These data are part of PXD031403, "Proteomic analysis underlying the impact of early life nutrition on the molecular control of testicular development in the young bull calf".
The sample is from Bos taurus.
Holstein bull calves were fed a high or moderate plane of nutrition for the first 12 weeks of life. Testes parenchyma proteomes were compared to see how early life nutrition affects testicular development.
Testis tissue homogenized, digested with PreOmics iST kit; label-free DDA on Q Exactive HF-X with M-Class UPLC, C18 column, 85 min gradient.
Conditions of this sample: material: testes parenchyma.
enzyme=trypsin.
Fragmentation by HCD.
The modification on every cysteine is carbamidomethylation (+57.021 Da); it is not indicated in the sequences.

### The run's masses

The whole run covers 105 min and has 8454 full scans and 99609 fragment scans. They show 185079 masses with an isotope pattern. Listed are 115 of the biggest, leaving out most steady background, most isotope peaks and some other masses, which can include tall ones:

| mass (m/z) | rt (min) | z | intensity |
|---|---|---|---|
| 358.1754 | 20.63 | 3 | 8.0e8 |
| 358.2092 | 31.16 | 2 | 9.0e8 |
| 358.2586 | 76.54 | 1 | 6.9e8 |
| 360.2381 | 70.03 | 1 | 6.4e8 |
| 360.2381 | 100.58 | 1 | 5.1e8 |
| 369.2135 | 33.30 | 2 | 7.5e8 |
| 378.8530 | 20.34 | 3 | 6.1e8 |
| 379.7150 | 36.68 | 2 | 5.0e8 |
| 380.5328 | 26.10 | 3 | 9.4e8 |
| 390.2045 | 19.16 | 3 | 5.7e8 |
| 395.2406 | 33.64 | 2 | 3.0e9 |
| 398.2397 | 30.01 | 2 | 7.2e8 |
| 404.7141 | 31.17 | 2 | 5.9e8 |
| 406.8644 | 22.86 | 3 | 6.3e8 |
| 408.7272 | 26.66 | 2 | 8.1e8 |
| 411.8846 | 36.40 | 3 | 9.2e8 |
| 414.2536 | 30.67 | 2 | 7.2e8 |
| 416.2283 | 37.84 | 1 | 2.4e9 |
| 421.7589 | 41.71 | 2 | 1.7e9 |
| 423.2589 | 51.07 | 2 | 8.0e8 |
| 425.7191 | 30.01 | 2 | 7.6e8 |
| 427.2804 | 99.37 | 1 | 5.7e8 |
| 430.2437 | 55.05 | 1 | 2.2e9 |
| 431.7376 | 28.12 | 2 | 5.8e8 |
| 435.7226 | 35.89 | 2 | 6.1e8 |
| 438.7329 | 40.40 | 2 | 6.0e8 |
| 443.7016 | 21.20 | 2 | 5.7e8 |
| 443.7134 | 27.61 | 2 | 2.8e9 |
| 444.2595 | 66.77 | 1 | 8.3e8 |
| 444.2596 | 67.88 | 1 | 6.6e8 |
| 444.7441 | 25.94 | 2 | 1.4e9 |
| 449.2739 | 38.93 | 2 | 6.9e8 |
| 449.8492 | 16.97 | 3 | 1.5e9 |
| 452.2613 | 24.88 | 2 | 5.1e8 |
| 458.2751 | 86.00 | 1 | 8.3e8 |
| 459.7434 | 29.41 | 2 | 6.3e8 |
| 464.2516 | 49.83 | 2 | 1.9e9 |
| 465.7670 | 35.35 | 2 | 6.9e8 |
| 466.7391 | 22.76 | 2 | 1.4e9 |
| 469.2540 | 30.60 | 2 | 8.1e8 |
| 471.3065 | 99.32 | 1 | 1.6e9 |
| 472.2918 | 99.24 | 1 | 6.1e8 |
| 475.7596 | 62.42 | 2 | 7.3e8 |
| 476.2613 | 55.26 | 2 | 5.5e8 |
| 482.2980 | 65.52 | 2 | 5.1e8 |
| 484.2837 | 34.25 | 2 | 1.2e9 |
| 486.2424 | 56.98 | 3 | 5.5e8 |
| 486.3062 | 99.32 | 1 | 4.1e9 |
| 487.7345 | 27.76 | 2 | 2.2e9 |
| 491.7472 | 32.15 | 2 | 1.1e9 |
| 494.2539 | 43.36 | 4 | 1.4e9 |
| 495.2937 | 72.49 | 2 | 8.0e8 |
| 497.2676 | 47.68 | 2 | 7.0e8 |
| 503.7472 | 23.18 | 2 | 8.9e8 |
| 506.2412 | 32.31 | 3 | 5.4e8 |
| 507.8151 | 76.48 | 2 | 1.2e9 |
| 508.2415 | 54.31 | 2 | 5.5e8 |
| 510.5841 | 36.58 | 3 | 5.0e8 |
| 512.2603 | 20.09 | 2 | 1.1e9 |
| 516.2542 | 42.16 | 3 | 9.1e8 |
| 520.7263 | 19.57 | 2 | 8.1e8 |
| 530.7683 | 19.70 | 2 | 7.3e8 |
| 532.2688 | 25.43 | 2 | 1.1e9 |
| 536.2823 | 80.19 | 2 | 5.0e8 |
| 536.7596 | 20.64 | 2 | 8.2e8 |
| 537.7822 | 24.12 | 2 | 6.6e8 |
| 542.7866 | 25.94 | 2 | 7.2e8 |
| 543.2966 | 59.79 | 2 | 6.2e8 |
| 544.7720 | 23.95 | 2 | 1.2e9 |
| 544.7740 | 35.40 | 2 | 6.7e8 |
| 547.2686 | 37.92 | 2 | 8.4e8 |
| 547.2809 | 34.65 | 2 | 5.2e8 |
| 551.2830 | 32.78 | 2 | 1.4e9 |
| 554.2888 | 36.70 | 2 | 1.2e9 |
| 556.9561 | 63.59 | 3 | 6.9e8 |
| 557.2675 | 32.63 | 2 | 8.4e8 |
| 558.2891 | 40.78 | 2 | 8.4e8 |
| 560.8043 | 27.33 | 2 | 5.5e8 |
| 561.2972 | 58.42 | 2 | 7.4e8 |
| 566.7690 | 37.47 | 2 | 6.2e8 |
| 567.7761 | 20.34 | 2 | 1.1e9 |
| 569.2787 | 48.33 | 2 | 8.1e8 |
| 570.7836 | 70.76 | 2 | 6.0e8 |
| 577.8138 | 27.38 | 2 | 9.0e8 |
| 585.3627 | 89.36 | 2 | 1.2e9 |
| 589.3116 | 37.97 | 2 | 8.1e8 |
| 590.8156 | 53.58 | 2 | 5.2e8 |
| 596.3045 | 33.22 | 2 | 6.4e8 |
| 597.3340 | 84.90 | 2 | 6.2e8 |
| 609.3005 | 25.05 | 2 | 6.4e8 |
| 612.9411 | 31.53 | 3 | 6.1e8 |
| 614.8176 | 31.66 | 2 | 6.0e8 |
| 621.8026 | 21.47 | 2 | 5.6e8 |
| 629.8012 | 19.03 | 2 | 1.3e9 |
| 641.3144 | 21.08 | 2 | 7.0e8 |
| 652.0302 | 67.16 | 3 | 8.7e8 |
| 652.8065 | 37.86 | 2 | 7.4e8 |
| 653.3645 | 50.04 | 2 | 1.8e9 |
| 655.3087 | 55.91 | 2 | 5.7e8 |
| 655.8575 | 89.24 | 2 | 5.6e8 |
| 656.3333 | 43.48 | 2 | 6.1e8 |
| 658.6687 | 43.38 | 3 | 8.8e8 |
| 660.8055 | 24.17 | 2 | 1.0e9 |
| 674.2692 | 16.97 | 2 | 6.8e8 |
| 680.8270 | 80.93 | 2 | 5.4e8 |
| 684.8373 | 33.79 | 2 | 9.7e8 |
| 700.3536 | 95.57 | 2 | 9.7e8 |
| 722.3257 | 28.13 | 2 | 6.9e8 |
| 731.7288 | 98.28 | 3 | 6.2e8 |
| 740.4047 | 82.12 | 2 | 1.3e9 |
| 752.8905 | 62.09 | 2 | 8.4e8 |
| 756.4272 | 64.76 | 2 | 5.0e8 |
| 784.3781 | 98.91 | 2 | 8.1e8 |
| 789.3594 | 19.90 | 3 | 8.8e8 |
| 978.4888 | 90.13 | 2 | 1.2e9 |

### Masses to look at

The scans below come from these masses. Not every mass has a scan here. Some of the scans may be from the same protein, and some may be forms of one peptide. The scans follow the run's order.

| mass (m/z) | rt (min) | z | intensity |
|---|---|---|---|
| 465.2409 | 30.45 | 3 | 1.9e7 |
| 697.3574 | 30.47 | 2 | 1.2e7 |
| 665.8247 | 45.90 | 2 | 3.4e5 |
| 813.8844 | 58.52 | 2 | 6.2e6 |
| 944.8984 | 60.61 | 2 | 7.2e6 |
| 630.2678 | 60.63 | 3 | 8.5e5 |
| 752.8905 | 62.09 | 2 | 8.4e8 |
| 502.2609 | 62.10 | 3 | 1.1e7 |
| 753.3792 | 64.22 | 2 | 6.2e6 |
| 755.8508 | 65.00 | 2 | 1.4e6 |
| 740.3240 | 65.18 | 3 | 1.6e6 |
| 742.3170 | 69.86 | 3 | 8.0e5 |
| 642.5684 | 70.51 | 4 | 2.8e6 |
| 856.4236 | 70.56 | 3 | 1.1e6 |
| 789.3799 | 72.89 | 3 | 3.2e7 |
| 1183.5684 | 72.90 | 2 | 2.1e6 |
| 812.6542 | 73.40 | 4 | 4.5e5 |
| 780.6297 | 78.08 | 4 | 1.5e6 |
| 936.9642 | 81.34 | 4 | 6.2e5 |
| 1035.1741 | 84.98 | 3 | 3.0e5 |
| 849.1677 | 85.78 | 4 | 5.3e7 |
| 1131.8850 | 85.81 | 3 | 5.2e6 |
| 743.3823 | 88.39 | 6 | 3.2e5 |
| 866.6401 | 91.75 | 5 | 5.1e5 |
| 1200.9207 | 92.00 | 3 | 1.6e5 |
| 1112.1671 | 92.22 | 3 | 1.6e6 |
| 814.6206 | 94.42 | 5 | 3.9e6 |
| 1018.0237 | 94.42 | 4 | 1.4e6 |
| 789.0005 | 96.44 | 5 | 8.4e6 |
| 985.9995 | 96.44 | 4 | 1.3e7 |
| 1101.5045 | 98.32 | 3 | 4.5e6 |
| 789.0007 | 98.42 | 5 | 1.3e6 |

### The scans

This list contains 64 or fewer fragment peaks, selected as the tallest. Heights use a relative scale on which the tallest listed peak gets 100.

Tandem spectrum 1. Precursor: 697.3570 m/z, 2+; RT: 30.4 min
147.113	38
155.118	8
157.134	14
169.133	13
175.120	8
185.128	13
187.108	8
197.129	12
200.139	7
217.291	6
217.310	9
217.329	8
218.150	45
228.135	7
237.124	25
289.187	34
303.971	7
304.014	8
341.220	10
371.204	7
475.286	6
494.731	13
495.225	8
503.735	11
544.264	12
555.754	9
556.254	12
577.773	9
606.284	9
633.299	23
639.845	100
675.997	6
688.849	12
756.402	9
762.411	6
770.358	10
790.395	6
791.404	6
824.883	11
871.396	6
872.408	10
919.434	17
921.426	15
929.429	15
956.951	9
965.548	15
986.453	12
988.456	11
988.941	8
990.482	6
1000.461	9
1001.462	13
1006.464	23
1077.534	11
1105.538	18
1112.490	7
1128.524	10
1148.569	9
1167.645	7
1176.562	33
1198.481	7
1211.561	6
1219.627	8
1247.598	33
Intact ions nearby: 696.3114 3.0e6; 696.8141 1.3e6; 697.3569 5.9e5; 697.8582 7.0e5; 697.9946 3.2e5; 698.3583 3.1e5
Candidates:
* DVRQQYESVAAK (prob. 99%)
Protein: Vimentin (VIM, P48616)
Peaks accounted for:
- y11^2, 639.845
- y2, 218.150
- y1, 147.113
- y3, 289.187
- b11, 1247.598
- b10, 1176.562
- b8, 1006.464
- b9, 1105.538
- b7, 919.434
- b8-H2O^2, 494.731
- precursor-NH3^2, 688.849
- b9-H2O^2, 544.264
- b8^2, 503.735
- a9, 1077.534
- b8-H2O, 988.456
- a10, 1148.569
- a2, 187.108
- b8-NH3^2, 495.225
- b3, 371.204
- y2-H2O, 200.139
- y5, 475.286
- b6, 790.395
- b6 iso1, 791.404

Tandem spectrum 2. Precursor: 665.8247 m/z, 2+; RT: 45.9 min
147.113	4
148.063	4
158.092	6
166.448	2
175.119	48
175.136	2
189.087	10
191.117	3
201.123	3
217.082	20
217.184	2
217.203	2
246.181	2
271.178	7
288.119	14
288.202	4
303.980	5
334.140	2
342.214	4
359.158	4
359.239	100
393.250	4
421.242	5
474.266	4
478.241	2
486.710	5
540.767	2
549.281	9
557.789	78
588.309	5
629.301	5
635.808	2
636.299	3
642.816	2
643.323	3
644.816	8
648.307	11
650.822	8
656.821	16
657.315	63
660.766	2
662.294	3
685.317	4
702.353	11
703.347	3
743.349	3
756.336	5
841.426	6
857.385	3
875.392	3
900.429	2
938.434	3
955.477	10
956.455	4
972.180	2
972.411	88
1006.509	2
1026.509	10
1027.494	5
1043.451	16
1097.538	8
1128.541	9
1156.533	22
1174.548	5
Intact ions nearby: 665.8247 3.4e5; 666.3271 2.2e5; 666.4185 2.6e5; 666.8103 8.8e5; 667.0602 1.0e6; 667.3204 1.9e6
Candidates:
* SEAANRNNDALR (prob. 99%)
Protein: Vimentin (VIM, P48616)
Peaks accounted for:
- y3, 359.239
- b9, 972.411
- y10^2, 557.789
- precursor-NH3^2, 657.315
- y1, 175.119
- b11, 1156.533
- b2, 217.082
- precursor-H2O^2, 656.821
- b10, 1043.451
- b3, 288.119
- y6, 702.353
- y8-NH3, 955.477
- y9-NH3, 1026.509
- a2, 189.087
- y10-NH3^2, 549.281
- a11, 1128.541
- y10-NH3, 1097.538
- y2-NH3, 271.178
- y7-NH3, 841.426
- y1-NH3, 158.092
- y5, 588.309
- b6, 629.301
- b9^2, 486.710
- y2, 288.202
- y4, 474.266
- y3-NH3, 342.214
- b4, 359.158
- b7, 743.349
- b8, 857.385
- y8-NH3^2, 478.241

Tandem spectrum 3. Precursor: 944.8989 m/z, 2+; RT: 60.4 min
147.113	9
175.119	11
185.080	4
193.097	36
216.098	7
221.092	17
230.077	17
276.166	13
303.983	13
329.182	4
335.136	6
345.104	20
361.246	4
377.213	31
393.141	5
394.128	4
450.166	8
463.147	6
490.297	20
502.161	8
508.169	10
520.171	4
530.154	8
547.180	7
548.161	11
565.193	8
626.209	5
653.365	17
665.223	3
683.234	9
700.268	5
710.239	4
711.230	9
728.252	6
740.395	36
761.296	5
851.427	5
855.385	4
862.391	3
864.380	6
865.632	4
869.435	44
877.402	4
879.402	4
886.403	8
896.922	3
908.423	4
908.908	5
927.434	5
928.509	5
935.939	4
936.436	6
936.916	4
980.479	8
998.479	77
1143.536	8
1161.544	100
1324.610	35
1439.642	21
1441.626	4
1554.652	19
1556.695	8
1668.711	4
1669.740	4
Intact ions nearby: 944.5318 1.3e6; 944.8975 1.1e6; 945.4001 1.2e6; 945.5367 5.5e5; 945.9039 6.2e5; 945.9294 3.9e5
Candidates:
* GYNDDYYEESYLTTR (prob. 99%)
Protein: EMD protein (EMD, Q3SX08)
Peaks accounted for:
- y9, 1161.544
- y8, 998.479
- y7, 869.435
- y6, 740.395
- a2, 193.097
- y10, 1324.610
- y3, 377.213
- y11, 1439.642
- y4, 490.297
- NDD internal, 345.104
- y12, 1554.652
- y5, 653.365
- b2, 221.092
- ND internal, 230.077
- y2, 276.166
- b5-NH3, 548.161
- y1, 175.119
- YNDD internal, 508.169
- b6-NH3, 711.230
- b4, 450.166
- y9-H2O, 1143.536
- b5, 565.193
- y8-H2O, 980.479
- b5-H2O, 547.180
- b3, 335.136
- b6, 728.252
- y7-H2O, 851.427
- YND internal, 393.141
- y13, 1668.711
- DDY internal, 394.128
- b6-H2O, 710.239

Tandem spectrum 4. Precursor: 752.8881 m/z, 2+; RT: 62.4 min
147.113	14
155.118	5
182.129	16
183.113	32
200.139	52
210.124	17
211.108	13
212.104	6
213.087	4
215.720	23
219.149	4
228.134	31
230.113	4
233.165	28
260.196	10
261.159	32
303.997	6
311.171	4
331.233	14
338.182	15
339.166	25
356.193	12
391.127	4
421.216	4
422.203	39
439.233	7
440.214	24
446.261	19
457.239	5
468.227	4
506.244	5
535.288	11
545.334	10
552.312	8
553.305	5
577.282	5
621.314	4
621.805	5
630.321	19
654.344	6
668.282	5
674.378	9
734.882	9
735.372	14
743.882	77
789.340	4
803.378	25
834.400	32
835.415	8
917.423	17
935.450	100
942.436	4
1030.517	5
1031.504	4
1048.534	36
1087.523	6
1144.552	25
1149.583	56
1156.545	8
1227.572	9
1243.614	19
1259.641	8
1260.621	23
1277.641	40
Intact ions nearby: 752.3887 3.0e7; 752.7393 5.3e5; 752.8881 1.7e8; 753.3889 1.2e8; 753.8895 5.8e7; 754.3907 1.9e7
Candidates:
* QVQTLTCEVDALK (prob. 99%)
Protein: Vimentin (VIM, P48616)
Peaks accounted for:
- y8, 935.450
- precursor-H2O^2, 743.882
- y10, 1149.583
- a2, 200.139
- y11, 1277.641
- y9, 1048.534
- y7, 834.400
- b2, 228.134
- b3-NH3, 339.166
- b4-NH3, 440.214
- y11-NH3, 1260.621
- y11-H2O^2, 630.321
- y4, 446.261
- b2-H2O, 210.124
- b3-H2O, 338.182
- y3, 331.233
- y1, 147.113
- b2-NH3, 211.108
- b3, 356.193
- y5, 545.334
- y2, 260.196
- b11-H2O, 1227.572
- y6, 674.378
- b5-H2O, 552.312
- b4-H2O, 439.233
- QT-H2O internal, 212.104
- b6-NH3, 654.344
- b4, 457.239
- y9-H2O, 1030.517
- y8^2, 468.227
- QT internal, 230.113
- TCE internal, 391.127
- y9-NH3, 1031.504
- b8-H2O, 942.436

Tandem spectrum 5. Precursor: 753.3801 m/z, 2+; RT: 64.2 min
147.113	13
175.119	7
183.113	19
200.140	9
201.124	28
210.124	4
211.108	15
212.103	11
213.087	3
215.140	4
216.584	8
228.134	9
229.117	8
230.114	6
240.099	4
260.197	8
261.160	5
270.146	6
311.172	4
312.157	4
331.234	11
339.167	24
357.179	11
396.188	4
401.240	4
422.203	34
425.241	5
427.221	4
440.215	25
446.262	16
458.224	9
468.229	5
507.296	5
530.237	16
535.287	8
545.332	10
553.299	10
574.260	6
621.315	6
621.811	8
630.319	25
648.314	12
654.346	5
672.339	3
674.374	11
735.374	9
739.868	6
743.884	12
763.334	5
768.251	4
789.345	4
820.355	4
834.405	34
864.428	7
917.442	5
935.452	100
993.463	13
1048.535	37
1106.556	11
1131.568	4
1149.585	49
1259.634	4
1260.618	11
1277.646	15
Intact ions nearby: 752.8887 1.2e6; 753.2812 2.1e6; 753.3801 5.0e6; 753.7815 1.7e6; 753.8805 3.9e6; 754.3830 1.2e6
Compared with scan 4, this peptide measures about 0.98 Da heavier. Shared peaks include that scan's y5, y6, y7, y8, y8^2, y9, y10 and y11. Moved by the same mass: that scan's b2 to 229.117, b3 to 357.179, b4 to 458.224.
Candidates:
* Q[Deamidated]VQTLTCEVDALK (prob. 99%)
Protein: Vimentin (VIM, P48616)
Peaks accounted for:
- y8, 935.452
- y10, 1149.585
- y9, 1048.535
- y7, 834.405
- a2, 201.124
- y11-H2O^2, 630.319
- b4-H2O, 440.215
- b3-H2O, 339.167
- y4, 446.262
- b2-H2O, 211.108
- y11, 1277.646
- y1, 147.113
- y6, 674.374
- b3, 357.179
- y3, 331.234
- QT-H2O internal, 212.103
- y11-NH3, 1260.618
- y5, 545.332
- b5-H2O, 553.299
- VQ-CO internal, 200.140
- VQ internal, 228.134
- b4, 458.224
- b2, 229.117
- y2, 260.197
- QT internal, 230.114
- y8^2, 468.229
- y8-H2O, 917.442
- b6-H2O, 654.346
- y11-H2O, 1259.634
- y10-H2O, 1131.568
- TL internal, 215.140

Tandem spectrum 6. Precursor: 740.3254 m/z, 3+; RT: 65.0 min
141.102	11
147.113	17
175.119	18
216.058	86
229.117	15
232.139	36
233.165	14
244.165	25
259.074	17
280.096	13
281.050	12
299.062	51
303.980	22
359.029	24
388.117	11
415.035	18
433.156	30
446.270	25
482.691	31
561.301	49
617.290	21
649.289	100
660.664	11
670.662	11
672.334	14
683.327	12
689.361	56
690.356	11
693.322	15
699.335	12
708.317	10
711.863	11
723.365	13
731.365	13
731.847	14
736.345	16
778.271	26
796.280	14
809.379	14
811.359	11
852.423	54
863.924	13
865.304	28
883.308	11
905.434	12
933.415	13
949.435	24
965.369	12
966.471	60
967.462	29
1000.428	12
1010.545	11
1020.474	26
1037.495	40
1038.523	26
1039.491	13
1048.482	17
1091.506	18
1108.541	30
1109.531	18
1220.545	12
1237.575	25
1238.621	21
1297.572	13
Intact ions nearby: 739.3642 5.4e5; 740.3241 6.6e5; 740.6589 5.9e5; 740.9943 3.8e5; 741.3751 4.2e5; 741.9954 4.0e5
Candidates:
* EM[Oxidation]EENFSVEAANYQDTIGR (prob. 99%)
Protein: Vimentin (VIM, P48616)
Peaks accounted for:
- y8, 966.471
- y6, 689.361
- y7, 852.423
- y5, 561.301
- y9, 1037.495
- y2, 232.139
- y10, 1108.541
- b7-H2O, 865.304
- y9-NH3, 1020.474
- b6-H2O, 778.271
- y4, 446.270
- y11, 1237.575
- y8-NH3, 949.435
- y1, 175.119
- y10-NH3, 1091.506
- b2-H2O, 259.074
- VE internal, 229.117
- y6-NH3, 672.334
- b6, 796.280
- b8-NH3, 965.369
- y11-NH3, 1220.545
- b3-H2O, 388.117
- b7, 883.308

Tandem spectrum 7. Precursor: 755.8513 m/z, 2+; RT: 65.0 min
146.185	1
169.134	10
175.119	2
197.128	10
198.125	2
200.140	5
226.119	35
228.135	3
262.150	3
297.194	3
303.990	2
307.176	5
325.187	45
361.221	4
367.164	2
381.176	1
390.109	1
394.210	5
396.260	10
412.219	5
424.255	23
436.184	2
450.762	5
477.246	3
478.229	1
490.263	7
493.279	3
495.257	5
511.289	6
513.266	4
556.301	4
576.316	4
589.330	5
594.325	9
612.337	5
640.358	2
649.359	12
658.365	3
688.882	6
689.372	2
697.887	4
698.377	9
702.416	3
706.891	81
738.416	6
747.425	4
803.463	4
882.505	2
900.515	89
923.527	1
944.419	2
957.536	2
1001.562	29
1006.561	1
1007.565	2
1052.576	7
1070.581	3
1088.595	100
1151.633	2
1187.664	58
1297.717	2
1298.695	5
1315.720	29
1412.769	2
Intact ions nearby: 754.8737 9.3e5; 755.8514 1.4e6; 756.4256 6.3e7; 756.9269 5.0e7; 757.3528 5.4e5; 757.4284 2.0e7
Candidates:
* [Gln->pyro-Glu]-QPSASLSDADPFHR (prob. 90%)
Protein: EMD protein (EMD, Q3SX08)
Peaks accounted for:
- y4, 556.301
- y8, 944.419
- y1, 175.119
- b5-H2O, 436.184
- b4, 367.164
Probable co-eluting peptide: VPQVSTPTLVEVSR [z=2] - b2 197.128, y2 262.150, b3 325.187, y3 361.221, b4 424.255, y4 490.263, b5 511.289, y5 589.330, b6 612.337, y6 702.416, y7 803.463, y8 900.515, y9 1001.562, y10 1088.595, b11 1151.633, y11 1187.664, y12 1315.720, y13 1412.769

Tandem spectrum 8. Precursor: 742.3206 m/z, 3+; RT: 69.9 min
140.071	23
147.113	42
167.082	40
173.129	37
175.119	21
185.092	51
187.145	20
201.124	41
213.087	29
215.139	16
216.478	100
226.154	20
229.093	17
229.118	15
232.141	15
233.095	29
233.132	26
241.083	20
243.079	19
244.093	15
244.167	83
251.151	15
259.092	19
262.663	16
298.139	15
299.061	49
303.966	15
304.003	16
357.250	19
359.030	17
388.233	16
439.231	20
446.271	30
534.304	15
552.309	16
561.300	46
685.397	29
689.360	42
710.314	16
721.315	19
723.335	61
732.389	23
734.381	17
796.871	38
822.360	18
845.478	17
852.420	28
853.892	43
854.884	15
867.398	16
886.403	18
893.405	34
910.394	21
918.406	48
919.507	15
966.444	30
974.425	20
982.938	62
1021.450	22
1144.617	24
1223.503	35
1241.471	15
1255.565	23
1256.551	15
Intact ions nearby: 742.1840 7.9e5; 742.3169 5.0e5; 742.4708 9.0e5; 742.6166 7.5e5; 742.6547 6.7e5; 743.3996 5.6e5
Relative to scan 6, this peptide measures about 5.99 Da heavier. Recurring here: that scan's y1, y2, y4, y5, y6 and y7.
Candidates:
* EMEENFSVEAANYQDTIGR, carrying a sodium ion in place of a proton (+21.982 Da) at an undetermined site (prob. 90%)
Protein: Vimentin (VIM, P48616)
Peaks accounted for:
- y17^2, 982.938
- y13^2, 723.335
- y16^2, 918.406
- y5, 561.300
- y15^2, 853.892
- y6, 689.360
- y14^2, 796.871
- y4, 446.271
- a2, 233.095
- y7, 852.420
- y1, 175.119
- y17-NH3^2, 974.425
- b2-H2O, 243.079
- y2, 232.141
- b11-H2O, 1241.471

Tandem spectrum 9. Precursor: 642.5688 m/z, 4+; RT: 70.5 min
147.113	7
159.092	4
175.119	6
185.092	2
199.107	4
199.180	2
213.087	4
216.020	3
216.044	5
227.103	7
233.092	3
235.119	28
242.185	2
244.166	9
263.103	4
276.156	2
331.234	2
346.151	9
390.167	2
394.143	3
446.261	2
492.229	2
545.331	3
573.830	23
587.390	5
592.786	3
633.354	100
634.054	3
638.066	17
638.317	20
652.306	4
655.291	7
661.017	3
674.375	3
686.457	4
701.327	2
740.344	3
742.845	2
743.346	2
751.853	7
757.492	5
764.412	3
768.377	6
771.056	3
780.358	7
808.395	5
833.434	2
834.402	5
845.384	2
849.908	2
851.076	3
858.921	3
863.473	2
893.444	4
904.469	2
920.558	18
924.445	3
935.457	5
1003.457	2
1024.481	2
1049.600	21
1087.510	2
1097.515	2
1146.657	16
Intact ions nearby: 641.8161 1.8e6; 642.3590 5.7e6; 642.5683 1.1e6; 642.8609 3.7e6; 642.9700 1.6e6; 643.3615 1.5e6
Compared with scan 4, the neutral mass is about 1062.48 Da heavier. The peaks in common include scan 4's y1, y3, y4, y5, y6, y7 and y8.
Candidates:
* QESNEYRRQVQTLTCEVDALK (prob. 90%)
Protein: Vimentin (VIM, P48616)
Peaks accounted for:
- precursor-NH3^4, 638.317
- precursor-H2O^4, 638.066
- y1, 147.113
- b12-NH3^2, 751.853
- y7, 834.402
- y8, 935.457
- b13-NH3^2, 808.395
- b14-NH3^2, 858.921
- y5, 545.331
- y6, 674.375
- y2-H2O, 242.185
- b11-NH3^2, 701.327
- y3, 331.234
- y4, 446.261
- b16-NH3^2, 1003.457
Probable co-eluting peptide: HPEYAVSVLLR [z=2] - y1 175.119, b2 235.119, y5 587.390, y6 686.457, y7 757.492, y8 920.558, y9 1049.600, y10 1146.657

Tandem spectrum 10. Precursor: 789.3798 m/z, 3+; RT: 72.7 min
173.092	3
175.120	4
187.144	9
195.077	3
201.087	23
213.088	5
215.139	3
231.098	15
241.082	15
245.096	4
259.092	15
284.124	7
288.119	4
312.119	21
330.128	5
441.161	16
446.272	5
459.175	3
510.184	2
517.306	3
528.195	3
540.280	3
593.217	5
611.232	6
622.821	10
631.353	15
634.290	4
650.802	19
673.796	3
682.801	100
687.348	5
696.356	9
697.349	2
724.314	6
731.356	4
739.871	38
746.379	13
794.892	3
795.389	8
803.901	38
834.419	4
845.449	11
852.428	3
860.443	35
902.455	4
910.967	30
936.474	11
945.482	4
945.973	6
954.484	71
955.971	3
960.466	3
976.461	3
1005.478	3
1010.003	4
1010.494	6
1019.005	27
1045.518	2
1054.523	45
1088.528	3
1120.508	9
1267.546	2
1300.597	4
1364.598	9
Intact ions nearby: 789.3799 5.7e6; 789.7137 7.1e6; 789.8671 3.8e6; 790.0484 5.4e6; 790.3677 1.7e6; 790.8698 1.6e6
Candidates:
* EEAESTLQSFRQDVDNASLAR (prob. 99%)
Protein: Vimentin (VIM, P48616)
Peaks accounted for:
- y17^2, 954.484
- y19^2, 1054.523
- y13^2, 739.871
- y14^2, 803.901
- y15^2, 860.443
- y16^2, 910.967
- y18^2, 1019.005
- EA internal, 201.087
- b3-H2O, 312.119
- b4-H2O, 441.161
- y6, 631.353
- b2, 259.092
- a2, 231.098
- b2-H2O, 241.082
- y7, 746.379
- y8, 845.449
- y11^2, 622.821
- y12^2, 696.356
- y14-NH3^2, 795.389
- y17-NH3^2, 945.973
- y18-NH3^2, 1010.494
- b3, 330.128
- y12-H2O^2, 687.348
- y4, 446.272
- y1, 175.120
- AES internal, 288.119
- y16-NH3^2, 902.455
- y13-NH3^2, 731.356
- y17-H2O^2, 945.482
- y18-H2O^2, 1010.003
- y5, 517.306
- b5-H2O, 528.195
- EA-CO internal, 173.092
- y14-H2O^2, 794.892
- y10, 1088.528
- b4, 459.175
- y19-H2O^2, 1045.518
Probable co-eluting peptide: TIPM[Oxidation]DGNFFTYTR [z=2] - b2 215.139, y4 540.280, y6 834.419, y8 1005.478, y9 1120.508, y10 1267.546, y11 1364.598

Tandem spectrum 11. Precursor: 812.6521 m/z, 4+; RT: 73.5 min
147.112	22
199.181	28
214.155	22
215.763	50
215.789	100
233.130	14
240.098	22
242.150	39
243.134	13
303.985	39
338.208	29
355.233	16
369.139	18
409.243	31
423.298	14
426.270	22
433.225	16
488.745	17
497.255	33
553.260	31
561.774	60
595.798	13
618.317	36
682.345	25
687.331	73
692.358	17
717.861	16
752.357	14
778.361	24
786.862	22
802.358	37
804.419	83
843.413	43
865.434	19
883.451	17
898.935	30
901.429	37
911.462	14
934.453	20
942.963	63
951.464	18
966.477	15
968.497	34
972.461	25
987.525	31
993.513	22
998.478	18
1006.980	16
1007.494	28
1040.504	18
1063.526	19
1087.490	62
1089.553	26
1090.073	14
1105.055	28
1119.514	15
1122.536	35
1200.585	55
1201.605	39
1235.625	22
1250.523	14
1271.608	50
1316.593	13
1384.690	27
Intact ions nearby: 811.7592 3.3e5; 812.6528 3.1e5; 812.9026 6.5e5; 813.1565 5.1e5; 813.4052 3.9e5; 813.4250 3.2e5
Candidates:
* KLHDEEIQELQAQIQEQHVQIDM[Oxidation]DVSK (prob. 90%)
Protein: Vimentin (VIM, P48616)
Peaks accounted for:
- y16^2, 942.963
- b9^2, 561.774
- y14^2, 843.413
- b10^2, 618.317
- b9, 1122.536
- b8^2, 497.255
- b9-NH3^2, 553.260
- y15-NH3^2, 898.935
- b24^3, 972.461
- b11^2, 682.345
- y13-NH3^2, 778.361
- b8, 993.513
- y13^2, 786.862
- b10, 1235.625
- y1, 147.112
- y16-NH3^2, 934.453
- y18^2, 1063.526
- b7, 865.434
- y26^3, 1040.504
- y17-NH3^2, 998.478
- b8-NH3^2, 488.745
- b7^2, 433.225
- y17^2, 1006.980
- b12^2, 717.861
- b6, 752.357

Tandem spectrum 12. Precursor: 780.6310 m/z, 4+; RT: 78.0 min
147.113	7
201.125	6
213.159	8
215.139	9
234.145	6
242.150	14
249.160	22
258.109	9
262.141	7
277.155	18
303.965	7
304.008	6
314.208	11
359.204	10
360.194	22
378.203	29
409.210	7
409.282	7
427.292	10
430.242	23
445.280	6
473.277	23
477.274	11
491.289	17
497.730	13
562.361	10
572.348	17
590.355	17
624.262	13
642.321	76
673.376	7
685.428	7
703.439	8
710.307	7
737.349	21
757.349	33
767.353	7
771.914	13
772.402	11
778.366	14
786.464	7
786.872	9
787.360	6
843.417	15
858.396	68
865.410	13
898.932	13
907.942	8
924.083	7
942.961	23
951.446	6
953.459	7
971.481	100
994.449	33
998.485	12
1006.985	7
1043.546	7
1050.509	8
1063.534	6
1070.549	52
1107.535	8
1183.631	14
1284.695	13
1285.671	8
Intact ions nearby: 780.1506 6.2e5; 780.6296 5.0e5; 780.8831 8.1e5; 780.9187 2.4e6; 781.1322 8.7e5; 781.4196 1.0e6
Against scan 11, this peptide measures about 128.08 Da lighter. Recurring here: scan 11's y1, y13^2, y14^2, y16^2, y17^2 and y18^2. Shifted by that mass, divided by the ion's charge: scan 11's b6 to 624.262 (b5 here), b7 to 737.349 (b6 here), b8 to 865.410 (b7 here), b9 to 994.449 (b8 here), b9^2 to 497.730 (b8^2 here).
Candidates:
* LHDEEIQELQAQIQEQHVQIDM[Oxidation]DVSK (prob. 99%)
Protein: Vimentin (VIM, P48616)
Peaks accounted for:
- b8, 994.449
- y16^2, 942.961
- b6, 737.349
- y14^2, 843.417
- y13-NH3^2, 778.366
- y15-NH3^2, 898.932
- b5, 624.262
- b8^2, 497.730
- b7, 865.410
- y17-NH3^2, 998.485
- y13^2, 786.872
- b9, 1107.535
- y9, 1050.509
- y1, 147.113
- y17^2, 1006.985
- y6, 710.307
- y8, 951.446
- y18^2, 1063.534
- y2, 234.145

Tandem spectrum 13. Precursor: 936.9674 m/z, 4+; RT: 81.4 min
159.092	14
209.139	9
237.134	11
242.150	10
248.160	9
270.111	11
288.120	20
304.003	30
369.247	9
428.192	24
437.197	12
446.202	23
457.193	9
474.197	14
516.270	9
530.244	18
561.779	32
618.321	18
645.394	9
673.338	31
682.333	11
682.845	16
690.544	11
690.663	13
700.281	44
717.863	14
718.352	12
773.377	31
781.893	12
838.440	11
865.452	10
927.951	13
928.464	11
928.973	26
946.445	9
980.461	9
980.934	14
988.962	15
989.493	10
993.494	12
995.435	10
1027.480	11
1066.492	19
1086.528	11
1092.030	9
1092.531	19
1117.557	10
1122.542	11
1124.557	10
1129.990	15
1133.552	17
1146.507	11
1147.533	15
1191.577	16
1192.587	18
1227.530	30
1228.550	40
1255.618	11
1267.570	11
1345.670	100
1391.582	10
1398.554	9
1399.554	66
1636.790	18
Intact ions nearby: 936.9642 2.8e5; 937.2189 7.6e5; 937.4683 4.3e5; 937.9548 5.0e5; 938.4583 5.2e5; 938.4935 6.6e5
Compared with scan 11, this peptide measures about 497.26 Da heavier. Recurring here: that scan's b7, b8, b9, b9^2, b10^2, b11^2 and b12^2. Shifted by that mass, divided by the ion's charge: scan 11's y14^2 to 1092.030 (y19^2 here), y16^2 to 1191.577 (y21^2 here), y17^2 to 1255.618 (y22^2 here).
Candidates:
* KLHDEEIQELQAQIQEQHVQIDM[Oxidation]DVSKPDLTA (prob. 85%)
Protein: Vimentin (VIM, P48616)
Peaks accounted for:
- b11-H2O, 1345.670
- b9^2, 561.779
- b13-NH3^2, 773.377
- b11-H2O^2, 673.338
- y10, 1092.531
- b10^2, 618.321
- y21^2, 1191.577
- y20-NH3^2, 1147.533
- b12^2, 717.863
- y18^3, 690.663
- b13^2, 781.893
- b8, 993.494
- b9, 1122.542
- y22^2, 1255.618
- b11^2, 682.333
- y9-NH3, 928.464
- b14^2, 838.440
- b7, 865.452
- y19^2, 1092.030
- y5, 516.270

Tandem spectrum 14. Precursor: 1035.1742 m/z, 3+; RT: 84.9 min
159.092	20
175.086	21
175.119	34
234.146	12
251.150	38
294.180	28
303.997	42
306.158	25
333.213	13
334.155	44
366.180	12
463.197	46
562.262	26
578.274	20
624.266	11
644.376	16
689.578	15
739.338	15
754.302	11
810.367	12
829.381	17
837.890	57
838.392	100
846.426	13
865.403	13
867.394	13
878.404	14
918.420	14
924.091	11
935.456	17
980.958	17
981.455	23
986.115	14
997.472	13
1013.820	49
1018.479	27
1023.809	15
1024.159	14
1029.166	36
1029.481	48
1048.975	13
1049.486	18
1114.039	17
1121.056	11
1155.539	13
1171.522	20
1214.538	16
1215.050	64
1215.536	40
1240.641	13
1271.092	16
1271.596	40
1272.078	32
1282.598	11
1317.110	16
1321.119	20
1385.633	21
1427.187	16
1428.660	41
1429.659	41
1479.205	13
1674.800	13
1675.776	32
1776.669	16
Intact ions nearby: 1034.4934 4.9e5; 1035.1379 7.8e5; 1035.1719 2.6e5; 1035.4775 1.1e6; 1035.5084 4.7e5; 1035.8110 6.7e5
Relative to scan 12, this peptide measures about 15.99 Da lighter. The peaks in common include that scan's b5, b7 and y2. Moved by the same mass: that scan's y8 to 935.456.
Candidates:
* LHDEEIQELQAQIQEQHVQIDMDVSK (prob. 90%)
Protein: Vimentin (VIM, P48616)
Peaks accounted for:
- precursor-NH3^3, 1029.481
- y12 iso1, 1429.659
- y12, 1428.660
- b2, 251.150
- precursor-H2O^3, 1029.166
- y5-NH3, 562.262
- y8, 935.456
- y24^2, 1427.187
- y8-NH3, 918.420
- b7, 865.403
- b25^2, 1479.205
- y3, 333.213
- y21^2, 1240.641
- y2, 234.146
- b3, 366.180
- y11-NH3, 1282.598
- b5, 624.266

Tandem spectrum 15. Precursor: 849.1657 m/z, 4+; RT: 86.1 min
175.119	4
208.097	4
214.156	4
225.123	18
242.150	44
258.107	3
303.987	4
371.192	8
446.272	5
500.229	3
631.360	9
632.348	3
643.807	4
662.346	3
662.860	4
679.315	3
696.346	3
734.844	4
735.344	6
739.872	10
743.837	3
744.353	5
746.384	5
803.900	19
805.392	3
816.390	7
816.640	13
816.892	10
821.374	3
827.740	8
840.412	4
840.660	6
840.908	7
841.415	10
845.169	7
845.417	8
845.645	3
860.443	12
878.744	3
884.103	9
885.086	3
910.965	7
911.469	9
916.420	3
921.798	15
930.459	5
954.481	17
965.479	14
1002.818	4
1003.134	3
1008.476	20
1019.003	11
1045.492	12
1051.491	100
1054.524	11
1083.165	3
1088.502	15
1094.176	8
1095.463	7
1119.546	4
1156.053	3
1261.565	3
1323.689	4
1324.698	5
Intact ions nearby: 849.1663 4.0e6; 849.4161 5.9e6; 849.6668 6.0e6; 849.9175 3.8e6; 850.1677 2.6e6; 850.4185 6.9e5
Against scan 10, the neutral mass is about 1027.52 Da heavier. Shared peaks include that scan's y12^2, y13^2, y14^2, y15^2, y16^2, y17^2, y18^2 and y19^2.
Candidates:
* LQEEMLQREEAESTLQSFRQDVDNASLAR (prob. 99%)
Protein: Vimentin (VIM, P48616)
Peaks accounted for:
- y27^3, 1051.491
- b2, 242.150
- y26^3, 1008.476
- y14^2, 803.900
- b2-NH3, 225.123
- y17^2, 954.481
- y24^3, 921.798
- y25^3, 965.479
- y15^2, 860.443
- y19^2, 1054.524
- y18^2, 1019.003
- y22^3, 841.415
- y13^2, 739.872
- y16^2 iso1, 911.469
- y23^3, 884.103
- y6, 631.360
- y28^3, 1094.176
- b3, 371.192
- y16^2, 910.965
- b12-NH3^2, 735.344
- b6, 744.353
- y7, 746.384
- y4, 446.272
- b10^2, 643.807
- b12-H2O^2, 734.844
- a2, 214.156
- y1, 175.119
- b11^2, 679.315
- b4, 500.229
- b12^2, 743.837
- y12^2, 696.346
- QE internal, 258.107

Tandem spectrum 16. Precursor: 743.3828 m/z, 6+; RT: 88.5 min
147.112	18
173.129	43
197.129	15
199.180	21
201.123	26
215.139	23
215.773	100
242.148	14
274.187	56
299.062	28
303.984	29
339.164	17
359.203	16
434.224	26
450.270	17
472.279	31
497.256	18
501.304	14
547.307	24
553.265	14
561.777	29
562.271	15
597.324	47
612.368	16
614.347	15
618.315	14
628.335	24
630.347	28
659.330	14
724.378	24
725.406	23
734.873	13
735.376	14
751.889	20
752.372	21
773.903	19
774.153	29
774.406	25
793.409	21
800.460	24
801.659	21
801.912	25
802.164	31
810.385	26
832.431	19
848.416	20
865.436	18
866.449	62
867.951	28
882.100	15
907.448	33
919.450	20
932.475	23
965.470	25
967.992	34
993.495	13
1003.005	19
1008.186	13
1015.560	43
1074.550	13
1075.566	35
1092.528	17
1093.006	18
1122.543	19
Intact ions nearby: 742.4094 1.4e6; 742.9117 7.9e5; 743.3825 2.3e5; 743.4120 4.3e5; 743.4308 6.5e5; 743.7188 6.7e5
Compared with scan 13, this peptide measures about 710.41 Da heavier. The peaks in common include scan 13's b7, b8, b9, b9^2 and b10^2.
Candidates:
* KLHDEEIQELQAQIQEQHVQIDM[Oxidation]DVSKPDLTAALRDVR (prob. 60%)
Protein: Vimentin (VIM, P48616), if the peptide is right
Peaks accounted for:
- y2, 274.187
- b9^2, 561.777
- y7, 800.460
- b6, 752.372
- b7-NH3, 848.416
- b9, 1122.543
- b8^2, 497.256
- b7, 865.436
- b10^2, 618.315
- b9-NH3^2, 553.265
- b8, 993.495

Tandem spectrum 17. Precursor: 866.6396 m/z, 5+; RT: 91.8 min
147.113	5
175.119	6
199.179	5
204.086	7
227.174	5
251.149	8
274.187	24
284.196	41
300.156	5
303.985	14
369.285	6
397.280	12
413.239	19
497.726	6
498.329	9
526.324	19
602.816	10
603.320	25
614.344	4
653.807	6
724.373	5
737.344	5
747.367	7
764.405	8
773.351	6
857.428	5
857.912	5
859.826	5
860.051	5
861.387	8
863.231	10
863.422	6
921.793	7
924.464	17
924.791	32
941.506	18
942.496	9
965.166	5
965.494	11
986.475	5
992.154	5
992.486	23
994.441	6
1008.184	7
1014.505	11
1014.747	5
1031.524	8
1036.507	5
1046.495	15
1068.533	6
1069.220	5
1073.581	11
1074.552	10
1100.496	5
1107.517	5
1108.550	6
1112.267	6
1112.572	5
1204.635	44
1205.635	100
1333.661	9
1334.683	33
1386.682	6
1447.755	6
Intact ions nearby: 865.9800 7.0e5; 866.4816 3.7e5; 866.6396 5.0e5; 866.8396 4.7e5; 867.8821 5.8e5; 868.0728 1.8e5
Candidates:
* LHDEEIQELQAQIQEQHVQIDM[Oxidation]DVSKPDLTAALRDVR selected as M+2 (prob. 60%)
* LHDEEIQELQAQIQEQHVQIDMDVSKP[Oxidation]DLTAALRDVR selected as M+2 (prob. 25%)
Positional isomers that this scan does not fully resolve.
Protein: Vimentin (VIM, P48616)
Peaks accounted for, taking the likeliest candidate:
- y2, 274.187
- y25^3 iso1, 965.494
- y27^3, 1031.524
- b2, 251.149
- y1, 175.119
- b8, 994.441
- b8^2, 497.726
- b11^2, 653.807
- y25^3, 965.166
- b6, 737.344
- b9, 1107.517

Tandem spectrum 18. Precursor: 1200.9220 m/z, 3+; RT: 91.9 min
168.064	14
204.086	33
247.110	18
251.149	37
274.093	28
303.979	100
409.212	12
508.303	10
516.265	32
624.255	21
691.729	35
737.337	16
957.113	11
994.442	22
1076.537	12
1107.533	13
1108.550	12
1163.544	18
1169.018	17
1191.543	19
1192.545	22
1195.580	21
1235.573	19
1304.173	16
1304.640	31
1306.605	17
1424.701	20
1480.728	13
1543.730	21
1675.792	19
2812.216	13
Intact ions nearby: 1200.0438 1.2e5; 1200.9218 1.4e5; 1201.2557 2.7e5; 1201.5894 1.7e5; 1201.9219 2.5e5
Compared with scan 14, this peptide measures about 497.24 Da heavier. Recurring here: that scan's b2 and b5. Shifted by that mass, divided by the ion's charge: that scan's y24^2 to 1675.792 (y29^2 here).
Candidates:
* LHDEEIQELQAQIQEQHVQIDMDVSKPDLTA (prob. 90%)
Protein: Vimentin (VIM, P48616)
Peaks accounted for:
- b2, 251.149
- y5, 516.265
- y12, 1304.640
- b8, 994.442
- y11 iso1, 1192.545
- b5, 624.255
- y11, 1191.543
- b10, 1235.573
- y29^2, 1675.792
- b11, 1306.605
- b6, 737.337
- y23^2, 1304.173
- y26-NH3^2, 1480.728
- b9, 1107.533
- y10, 1076.537

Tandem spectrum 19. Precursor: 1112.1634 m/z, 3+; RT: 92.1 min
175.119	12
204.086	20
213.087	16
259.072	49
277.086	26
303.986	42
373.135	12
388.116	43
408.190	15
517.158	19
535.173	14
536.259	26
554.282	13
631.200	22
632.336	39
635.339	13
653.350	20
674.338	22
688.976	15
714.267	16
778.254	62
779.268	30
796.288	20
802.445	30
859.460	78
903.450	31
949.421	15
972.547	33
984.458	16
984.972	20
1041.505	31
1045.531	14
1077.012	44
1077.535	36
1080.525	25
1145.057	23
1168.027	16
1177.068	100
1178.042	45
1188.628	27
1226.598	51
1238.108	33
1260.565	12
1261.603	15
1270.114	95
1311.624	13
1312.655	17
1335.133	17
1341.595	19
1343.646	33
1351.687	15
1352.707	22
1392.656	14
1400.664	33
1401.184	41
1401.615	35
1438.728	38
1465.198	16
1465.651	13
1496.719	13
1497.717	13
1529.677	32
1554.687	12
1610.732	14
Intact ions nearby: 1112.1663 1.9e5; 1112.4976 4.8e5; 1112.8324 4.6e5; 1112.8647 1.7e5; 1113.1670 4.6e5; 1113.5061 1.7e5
Candidates:
* EM[Oxidation]EENFSVEAANYQDTIGRLQDEIQNM[Oxidation]K (prob. 90%)
Protein: Vimentin (VIM, P48616)
Peaks accounted for:
- y20^2, 1177.068
- y22^2, 1270.114
- y21^2, 1226.598
- b2-H2O, 259.072
- y18^2, 1077.012
- b3-H2O, 388.116
- y23^2, 1343.646
- y24^2, 1400.664
- y22-CH4SO^2, 1238.108
- y26^2, 1529.677
- y17^2, 1041.505
- b6-NH3, 779.268
- y4, 536.259
- b2, 277.086
- y20-CH4SO^2, 1145.057
- y11^2, 674.338
- b5-H2O, 631.200
- b6, 796.288
- b4-H2O, 517.158
- y23-NH3^2, 1335.133
- y25^2, 1465.198
- b2-CH4SO, 213.087
- y3, 408.190
- y22-NH3^2, 1261.603
- b4, 535.173
- y26-CH4SO^2, 1497.717
- EEN internal, 373.135

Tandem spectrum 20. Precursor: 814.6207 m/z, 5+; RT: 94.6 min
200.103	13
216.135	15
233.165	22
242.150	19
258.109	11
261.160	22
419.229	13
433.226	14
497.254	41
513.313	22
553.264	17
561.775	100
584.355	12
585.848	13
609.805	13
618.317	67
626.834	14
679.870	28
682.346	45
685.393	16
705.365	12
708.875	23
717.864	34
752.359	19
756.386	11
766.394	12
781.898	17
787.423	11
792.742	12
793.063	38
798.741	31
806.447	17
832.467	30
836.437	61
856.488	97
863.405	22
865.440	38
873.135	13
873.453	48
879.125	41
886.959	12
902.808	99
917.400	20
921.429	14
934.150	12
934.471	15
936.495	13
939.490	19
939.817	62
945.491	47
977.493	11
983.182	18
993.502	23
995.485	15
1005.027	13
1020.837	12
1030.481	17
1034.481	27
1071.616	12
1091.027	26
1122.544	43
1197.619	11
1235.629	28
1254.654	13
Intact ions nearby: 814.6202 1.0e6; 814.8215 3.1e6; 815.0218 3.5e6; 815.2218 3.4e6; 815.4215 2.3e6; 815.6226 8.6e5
Compared with scan 13, this peptide measures about 324.23 Da heavier. The peaks in common include scan 13's b7, b8, b9, b9^2, b10^2, b11^2, b12^2 and b13^2. Shifted by that mass, divided by the ion's charge: that scan's y18^3 to 798.741 (y21^3 here).
Candidates:
* KLHDEEIQELQAQIQEQHVQIDMDVSKPDLTAALR (prob. 98%)
Protein: Vimentin (VIM, P48616)
Peaks accounted for:
- b9^2, 561.775
- y24^3, 902.808
- y8, 856.488
- b10^2, 618.317
- y22^3, 836.437
- y25^3, 945.491
- b11^2, 682.346
- b9, 1122.544
- b8^2, 497.254
- y23^3, 879.125
- b7, 865.440
- b12^2, 717.864
- y21^3, 798.741
- b10, 1235.629
- b18-NH3^2, 1091.027
- y13^2, 708.875
- b8, 993.502
- y5-H2O, 513.313
- IQ internal, 242.150
- b6, 752.359
- y26^3, 983.182
- b9-NH3^2, 553.264
- b13^2, 781.898
- SK internal, 216.135
- b7^2, 433.226
- QA internal, 200.103
- y17^2, 936.495
- y11^2, 585.848
- y18^2, 1005.027
- b10-NH3^2, 609.805
- y14^2, 766.394
- y16^2, 886.959
- y10, 1071.616
- y21^2, 1197.619
- QE internal, 258.109

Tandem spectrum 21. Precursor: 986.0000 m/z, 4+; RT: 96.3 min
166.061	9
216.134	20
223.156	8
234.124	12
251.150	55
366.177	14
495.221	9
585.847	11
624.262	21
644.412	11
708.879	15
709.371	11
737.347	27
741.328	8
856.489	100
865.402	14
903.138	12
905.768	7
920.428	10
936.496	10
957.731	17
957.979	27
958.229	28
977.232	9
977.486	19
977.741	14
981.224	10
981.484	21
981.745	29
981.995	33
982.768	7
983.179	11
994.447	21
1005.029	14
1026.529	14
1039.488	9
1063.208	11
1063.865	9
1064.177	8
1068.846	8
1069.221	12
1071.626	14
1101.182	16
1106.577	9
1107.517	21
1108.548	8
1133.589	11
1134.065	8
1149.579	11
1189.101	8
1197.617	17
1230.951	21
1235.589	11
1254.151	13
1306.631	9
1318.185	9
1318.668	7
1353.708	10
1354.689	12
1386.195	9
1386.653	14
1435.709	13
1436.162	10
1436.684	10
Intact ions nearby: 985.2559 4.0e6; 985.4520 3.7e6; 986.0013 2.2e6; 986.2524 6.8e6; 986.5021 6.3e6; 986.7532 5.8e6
Compared with scan 20, this peptide measures about 128.10 Da lighter. Recurring here: scan 20's y8, y10, y11^2, y13^2, y17^2, y18^2, y21^2 and y26^3. Moved by the same mass: that scan's b6 to 624.262 (b5 here), b7 to 737.347 (b6 here), b8 to 865.402 (b7 here), b9 to 994.447 (b8 here).
Candidates:
* LHDEEIQELQAQIQEQHVQIDMDVSKPDLTAALR (prob. 99%)
Protein: Vimentin (VIM, P48616)
Peaks accounted for:
- y8, 856.489
- b2, 251.150
- precursor-NH3^4 iso1, 981.995
- precursor-NH3^4, 981.745
- y33^4 iso2, 958.229
- b6, 737.347
- y33^4 iso1, 957.979
- b8, 994.447
- precursor-H2O^4, 981.484
- b5, 624.262
- y32^3, 1230.951
- SK internal, 216.134
- y33^4, 957.731
- y21^2, 1197.617
- y13^2, 708.879
- b7, 865.402
- b3, 366.177
- y10, 1071.626
- y18^2, 1005.029
- y22^2, 1254.151
- y20^2, 1133.589
- y6, 644.412
- b10, 1235.589
- y26^3, 983.179
- y30^3, 1149.579
- y11^2, 585.847
- y17^2, 936.496
- y24^2, 1353.708
- y29^3, 1106.577
- y23^2, 1318.185
- b11, 1306.631
- b4, 495.221
- a2, 223.156
- y21-NH3^2, 1189.101

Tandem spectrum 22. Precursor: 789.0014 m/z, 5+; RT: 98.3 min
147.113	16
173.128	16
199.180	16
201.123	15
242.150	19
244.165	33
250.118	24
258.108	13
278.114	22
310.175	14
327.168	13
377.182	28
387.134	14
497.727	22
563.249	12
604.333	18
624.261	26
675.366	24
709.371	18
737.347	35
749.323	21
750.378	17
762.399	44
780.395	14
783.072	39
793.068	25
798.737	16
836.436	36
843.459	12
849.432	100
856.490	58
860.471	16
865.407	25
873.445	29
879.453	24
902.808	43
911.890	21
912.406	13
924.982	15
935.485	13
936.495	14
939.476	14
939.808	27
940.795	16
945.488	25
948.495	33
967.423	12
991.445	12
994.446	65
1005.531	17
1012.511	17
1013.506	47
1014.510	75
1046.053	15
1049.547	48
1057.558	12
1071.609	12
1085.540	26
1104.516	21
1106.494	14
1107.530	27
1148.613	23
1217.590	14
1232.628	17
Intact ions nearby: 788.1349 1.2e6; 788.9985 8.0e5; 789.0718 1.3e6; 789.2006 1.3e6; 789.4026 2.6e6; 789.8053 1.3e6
Same neutral mass as scan 21, at another charge, but 2 min later. Recurring here: scan 21's b5, b6, b7, b8, y8, y10 and y17^2.
Candidates:
* LHDEEIQELQAQIQEQHVQIDMDVSKPDLTAALR (prob. 90%)
Protein: Vimentin (VIM, P48616)
Peaks accounted for:
- b8, 994.446
- y8, 856.490
- y24^3, 902.808
- y22^3, 836.436
- b6, 737.347
- b9, 1107.530
- b5, 624.261
- b7, 865.407
- y25^3, 945.488
- b8^2, 497.727
- y21^3, 798.737
- y17^2, 936.495
- b10-H2O, 1217.590
- y10, 1071.609

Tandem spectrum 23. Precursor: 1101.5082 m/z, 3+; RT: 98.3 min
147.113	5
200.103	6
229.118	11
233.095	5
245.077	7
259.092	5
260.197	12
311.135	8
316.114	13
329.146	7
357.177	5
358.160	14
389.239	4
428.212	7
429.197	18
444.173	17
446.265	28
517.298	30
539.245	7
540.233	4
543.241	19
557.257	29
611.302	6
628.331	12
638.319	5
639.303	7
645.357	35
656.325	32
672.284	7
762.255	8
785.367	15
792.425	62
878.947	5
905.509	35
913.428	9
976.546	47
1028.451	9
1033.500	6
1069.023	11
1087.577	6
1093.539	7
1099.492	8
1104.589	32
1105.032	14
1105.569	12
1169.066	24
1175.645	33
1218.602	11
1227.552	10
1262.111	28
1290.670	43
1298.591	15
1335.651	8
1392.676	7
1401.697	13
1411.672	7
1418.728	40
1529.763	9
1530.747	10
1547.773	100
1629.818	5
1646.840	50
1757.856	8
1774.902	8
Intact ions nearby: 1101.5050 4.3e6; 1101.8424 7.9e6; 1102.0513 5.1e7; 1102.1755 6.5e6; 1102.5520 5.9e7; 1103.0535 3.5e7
Compared with scan 8, this peptide measures about 1077.56 Da heavier. Shifted by that mass, divided by the ion's charge: that scan's y13^2 to 1262.111 (y22^2 here), y14^2 to 1335.651 (y23^2 here), y15^2 to 1392.676 (y24^2 here).
Candidates:
* EMEENFSVEAANYQDTIGRLQDEIQNMK (prob. 90%)
Protein: Vimentin (VIM, P48616)
Peaks accounted for:
- y22^2, 1262.111
- y20^2, 1169.066
- y21^2, 1218.602
- y18^2, 1069.023
- y23^2, 1335.651
- y24^2, 1392.676
- y17^2, 1033.500
- y1, 147.113
- a2, 233.095
Probable co-eluting peptide: IDEAQVEQDAQALFQAGELK [z=2] - b2 229.118, y2 260.197, b3 358.160, y3 389.239, b4 429.197, y4 446.265, y5 517.298, b5 557.257, y6 645.357, b6 656.325, b7 785.367, y7 792.425, y8 905.509, b8 913.428, y9 976.546, b9 1028.451, b10 1099.492, y11 1175.645, b11 1227.552, y12 1290.670, b12 1298.591, b13 1411.672, y13 1418.728, y14 1547.773, y15 1646.840, y16 1774.902

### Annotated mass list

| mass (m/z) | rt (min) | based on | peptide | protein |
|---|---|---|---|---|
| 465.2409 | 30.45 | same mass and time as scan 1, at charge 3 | DVRQQYESVAAK | VIM |
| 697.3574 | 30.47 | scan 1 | DVRQQYESVAAK | VIM |
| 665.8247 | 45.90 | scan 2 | SEAANRNNDALR | VIM |
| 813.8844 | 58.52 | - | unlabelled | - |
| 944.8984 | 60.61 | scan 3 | GYNDDYYEESYLTTR | EMD |
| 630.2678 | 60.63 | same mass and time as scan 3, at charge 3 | GYNDDYYEESYLTTR | EMD |
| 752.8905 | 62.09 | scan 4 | QVQTLTCEVDALK | VIM |
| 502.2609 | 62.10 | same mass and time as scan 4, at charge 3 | QVQTLTCEVDALK | VIM |
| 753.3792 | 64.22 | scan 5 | Q[Deamidated]VQTLTCEVDALK | VIM |
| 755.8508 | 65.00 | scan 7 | [Gln->pyro-Glu]-QPSASLSDADPFHR | EMD |
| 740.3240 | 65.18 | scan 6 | EM[Oxidation]EENFSVEAANYQDTIGR | VIM |
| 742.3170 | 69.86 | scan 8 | EMEENFSVEAANYQDTIGR and a sodium ion in place of a proton (+21.982 Da), position not fixed by the fragments | VIM |
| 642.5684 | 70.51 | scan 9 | QESNEYRRQVQTLTCEVDALK | VIM |
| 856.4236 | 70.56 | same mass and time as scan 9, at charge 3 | QESNEYRRQVQTLTCEVDALK | VIM |
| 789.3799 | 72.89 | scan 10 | EEAESTLQSFRQDVDNASLAR | VIM |
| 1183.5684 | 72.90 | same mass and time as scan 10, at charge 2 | EEAESTLQSFRQDVDNASLAR | VIM |
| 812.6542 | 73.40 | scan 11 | KLHDEEIQELQAQIQEQHVQIDM[Oxidation]DVSK | VIM |
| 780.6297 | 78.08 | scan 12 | LHDEEIQELQAQIQEQHVQIDM[Oxidation]DVSK | VIM |
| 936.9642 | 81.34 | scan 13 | KLHDEEIQELQAQIQEQHVQIDM[Oxidation]DVSKPDLTA | VIM |
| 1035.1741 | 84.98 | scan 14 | LHDEEIQELQAQIQEQHVQIDMDVSK | VIM |
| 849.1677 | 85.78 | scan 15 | LQEEMLQREEAESTLQSFRQDVDNASLAR | VIM |
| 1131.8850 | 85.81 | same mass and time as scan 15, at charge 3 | LQEEMLQREEAESTLQSFRQDVDNASLAR | VIM |
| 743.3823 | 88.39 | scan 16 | KLHDEEIQELQAQIQEQHVQIDM[Oxidation]DVSKPDLTAALRDVR (uncertain) | VIM, if the peptide is right |
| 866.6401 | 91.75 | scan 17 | LHDEEIQELQAQIQEQHVQIDM[Oxidation]DVSKPDLTAALRDVR selected as M+2 (site uncertain) | VIM |
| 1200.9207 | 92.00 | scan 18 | LHDEEIQELQAQIQEQHVQIDMDVSKPDLTA | VIM |
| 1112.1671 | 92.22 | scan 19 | EM[Oxidation]EENFSVEAANYQDTIGRLQDEIQNM[Oxidation]K | VIM |
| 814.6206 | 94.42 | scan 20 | KLHDEEIQELQAQIQEQHVQIDMDVSKPDLTAALR | VIM |
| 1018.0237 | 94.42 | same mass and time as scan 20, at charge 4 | KLHDEEIQELQAQIQEQHVQIDMDVSKPDLTAALR | VIM |
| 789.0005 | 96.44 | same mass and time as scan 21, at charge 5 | LHDEEIQELQAQIQEQHVQIDMDVSKPDLTAALR | VIM |
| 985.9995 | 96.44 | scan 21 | LHDEEIQELQAQIQEQHVQIDMDVSKPDLTAALR | VIM |
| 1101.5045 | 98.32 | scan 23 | EMEENFSVEAANYQDTIGRLQDEIQNMK | VIM |
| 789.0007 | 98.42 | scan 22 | LHDEEIQELQAQIQEQHVQIDMDVSKPDLTAALR | VIM |

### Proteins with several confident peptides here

- Scans 1, 2, 4, 5, 6, 8, 9, 10, 11, 12, 13, 14, 15, 17, 18, 19, 20, 21, 22 and 23: 15 peptides of Vimentin (VIM, P48616). These scans cover residues 189-217, 236-282, 299-310, 314-334 and 346-373 of its 466 residues. Scan 16 may belong here too.
- Scans 3 and 7: 2 peptides of EMD protein (EMD, Q3SX08). These scans cover residues 90-104 and 120-133 of its 261 residues.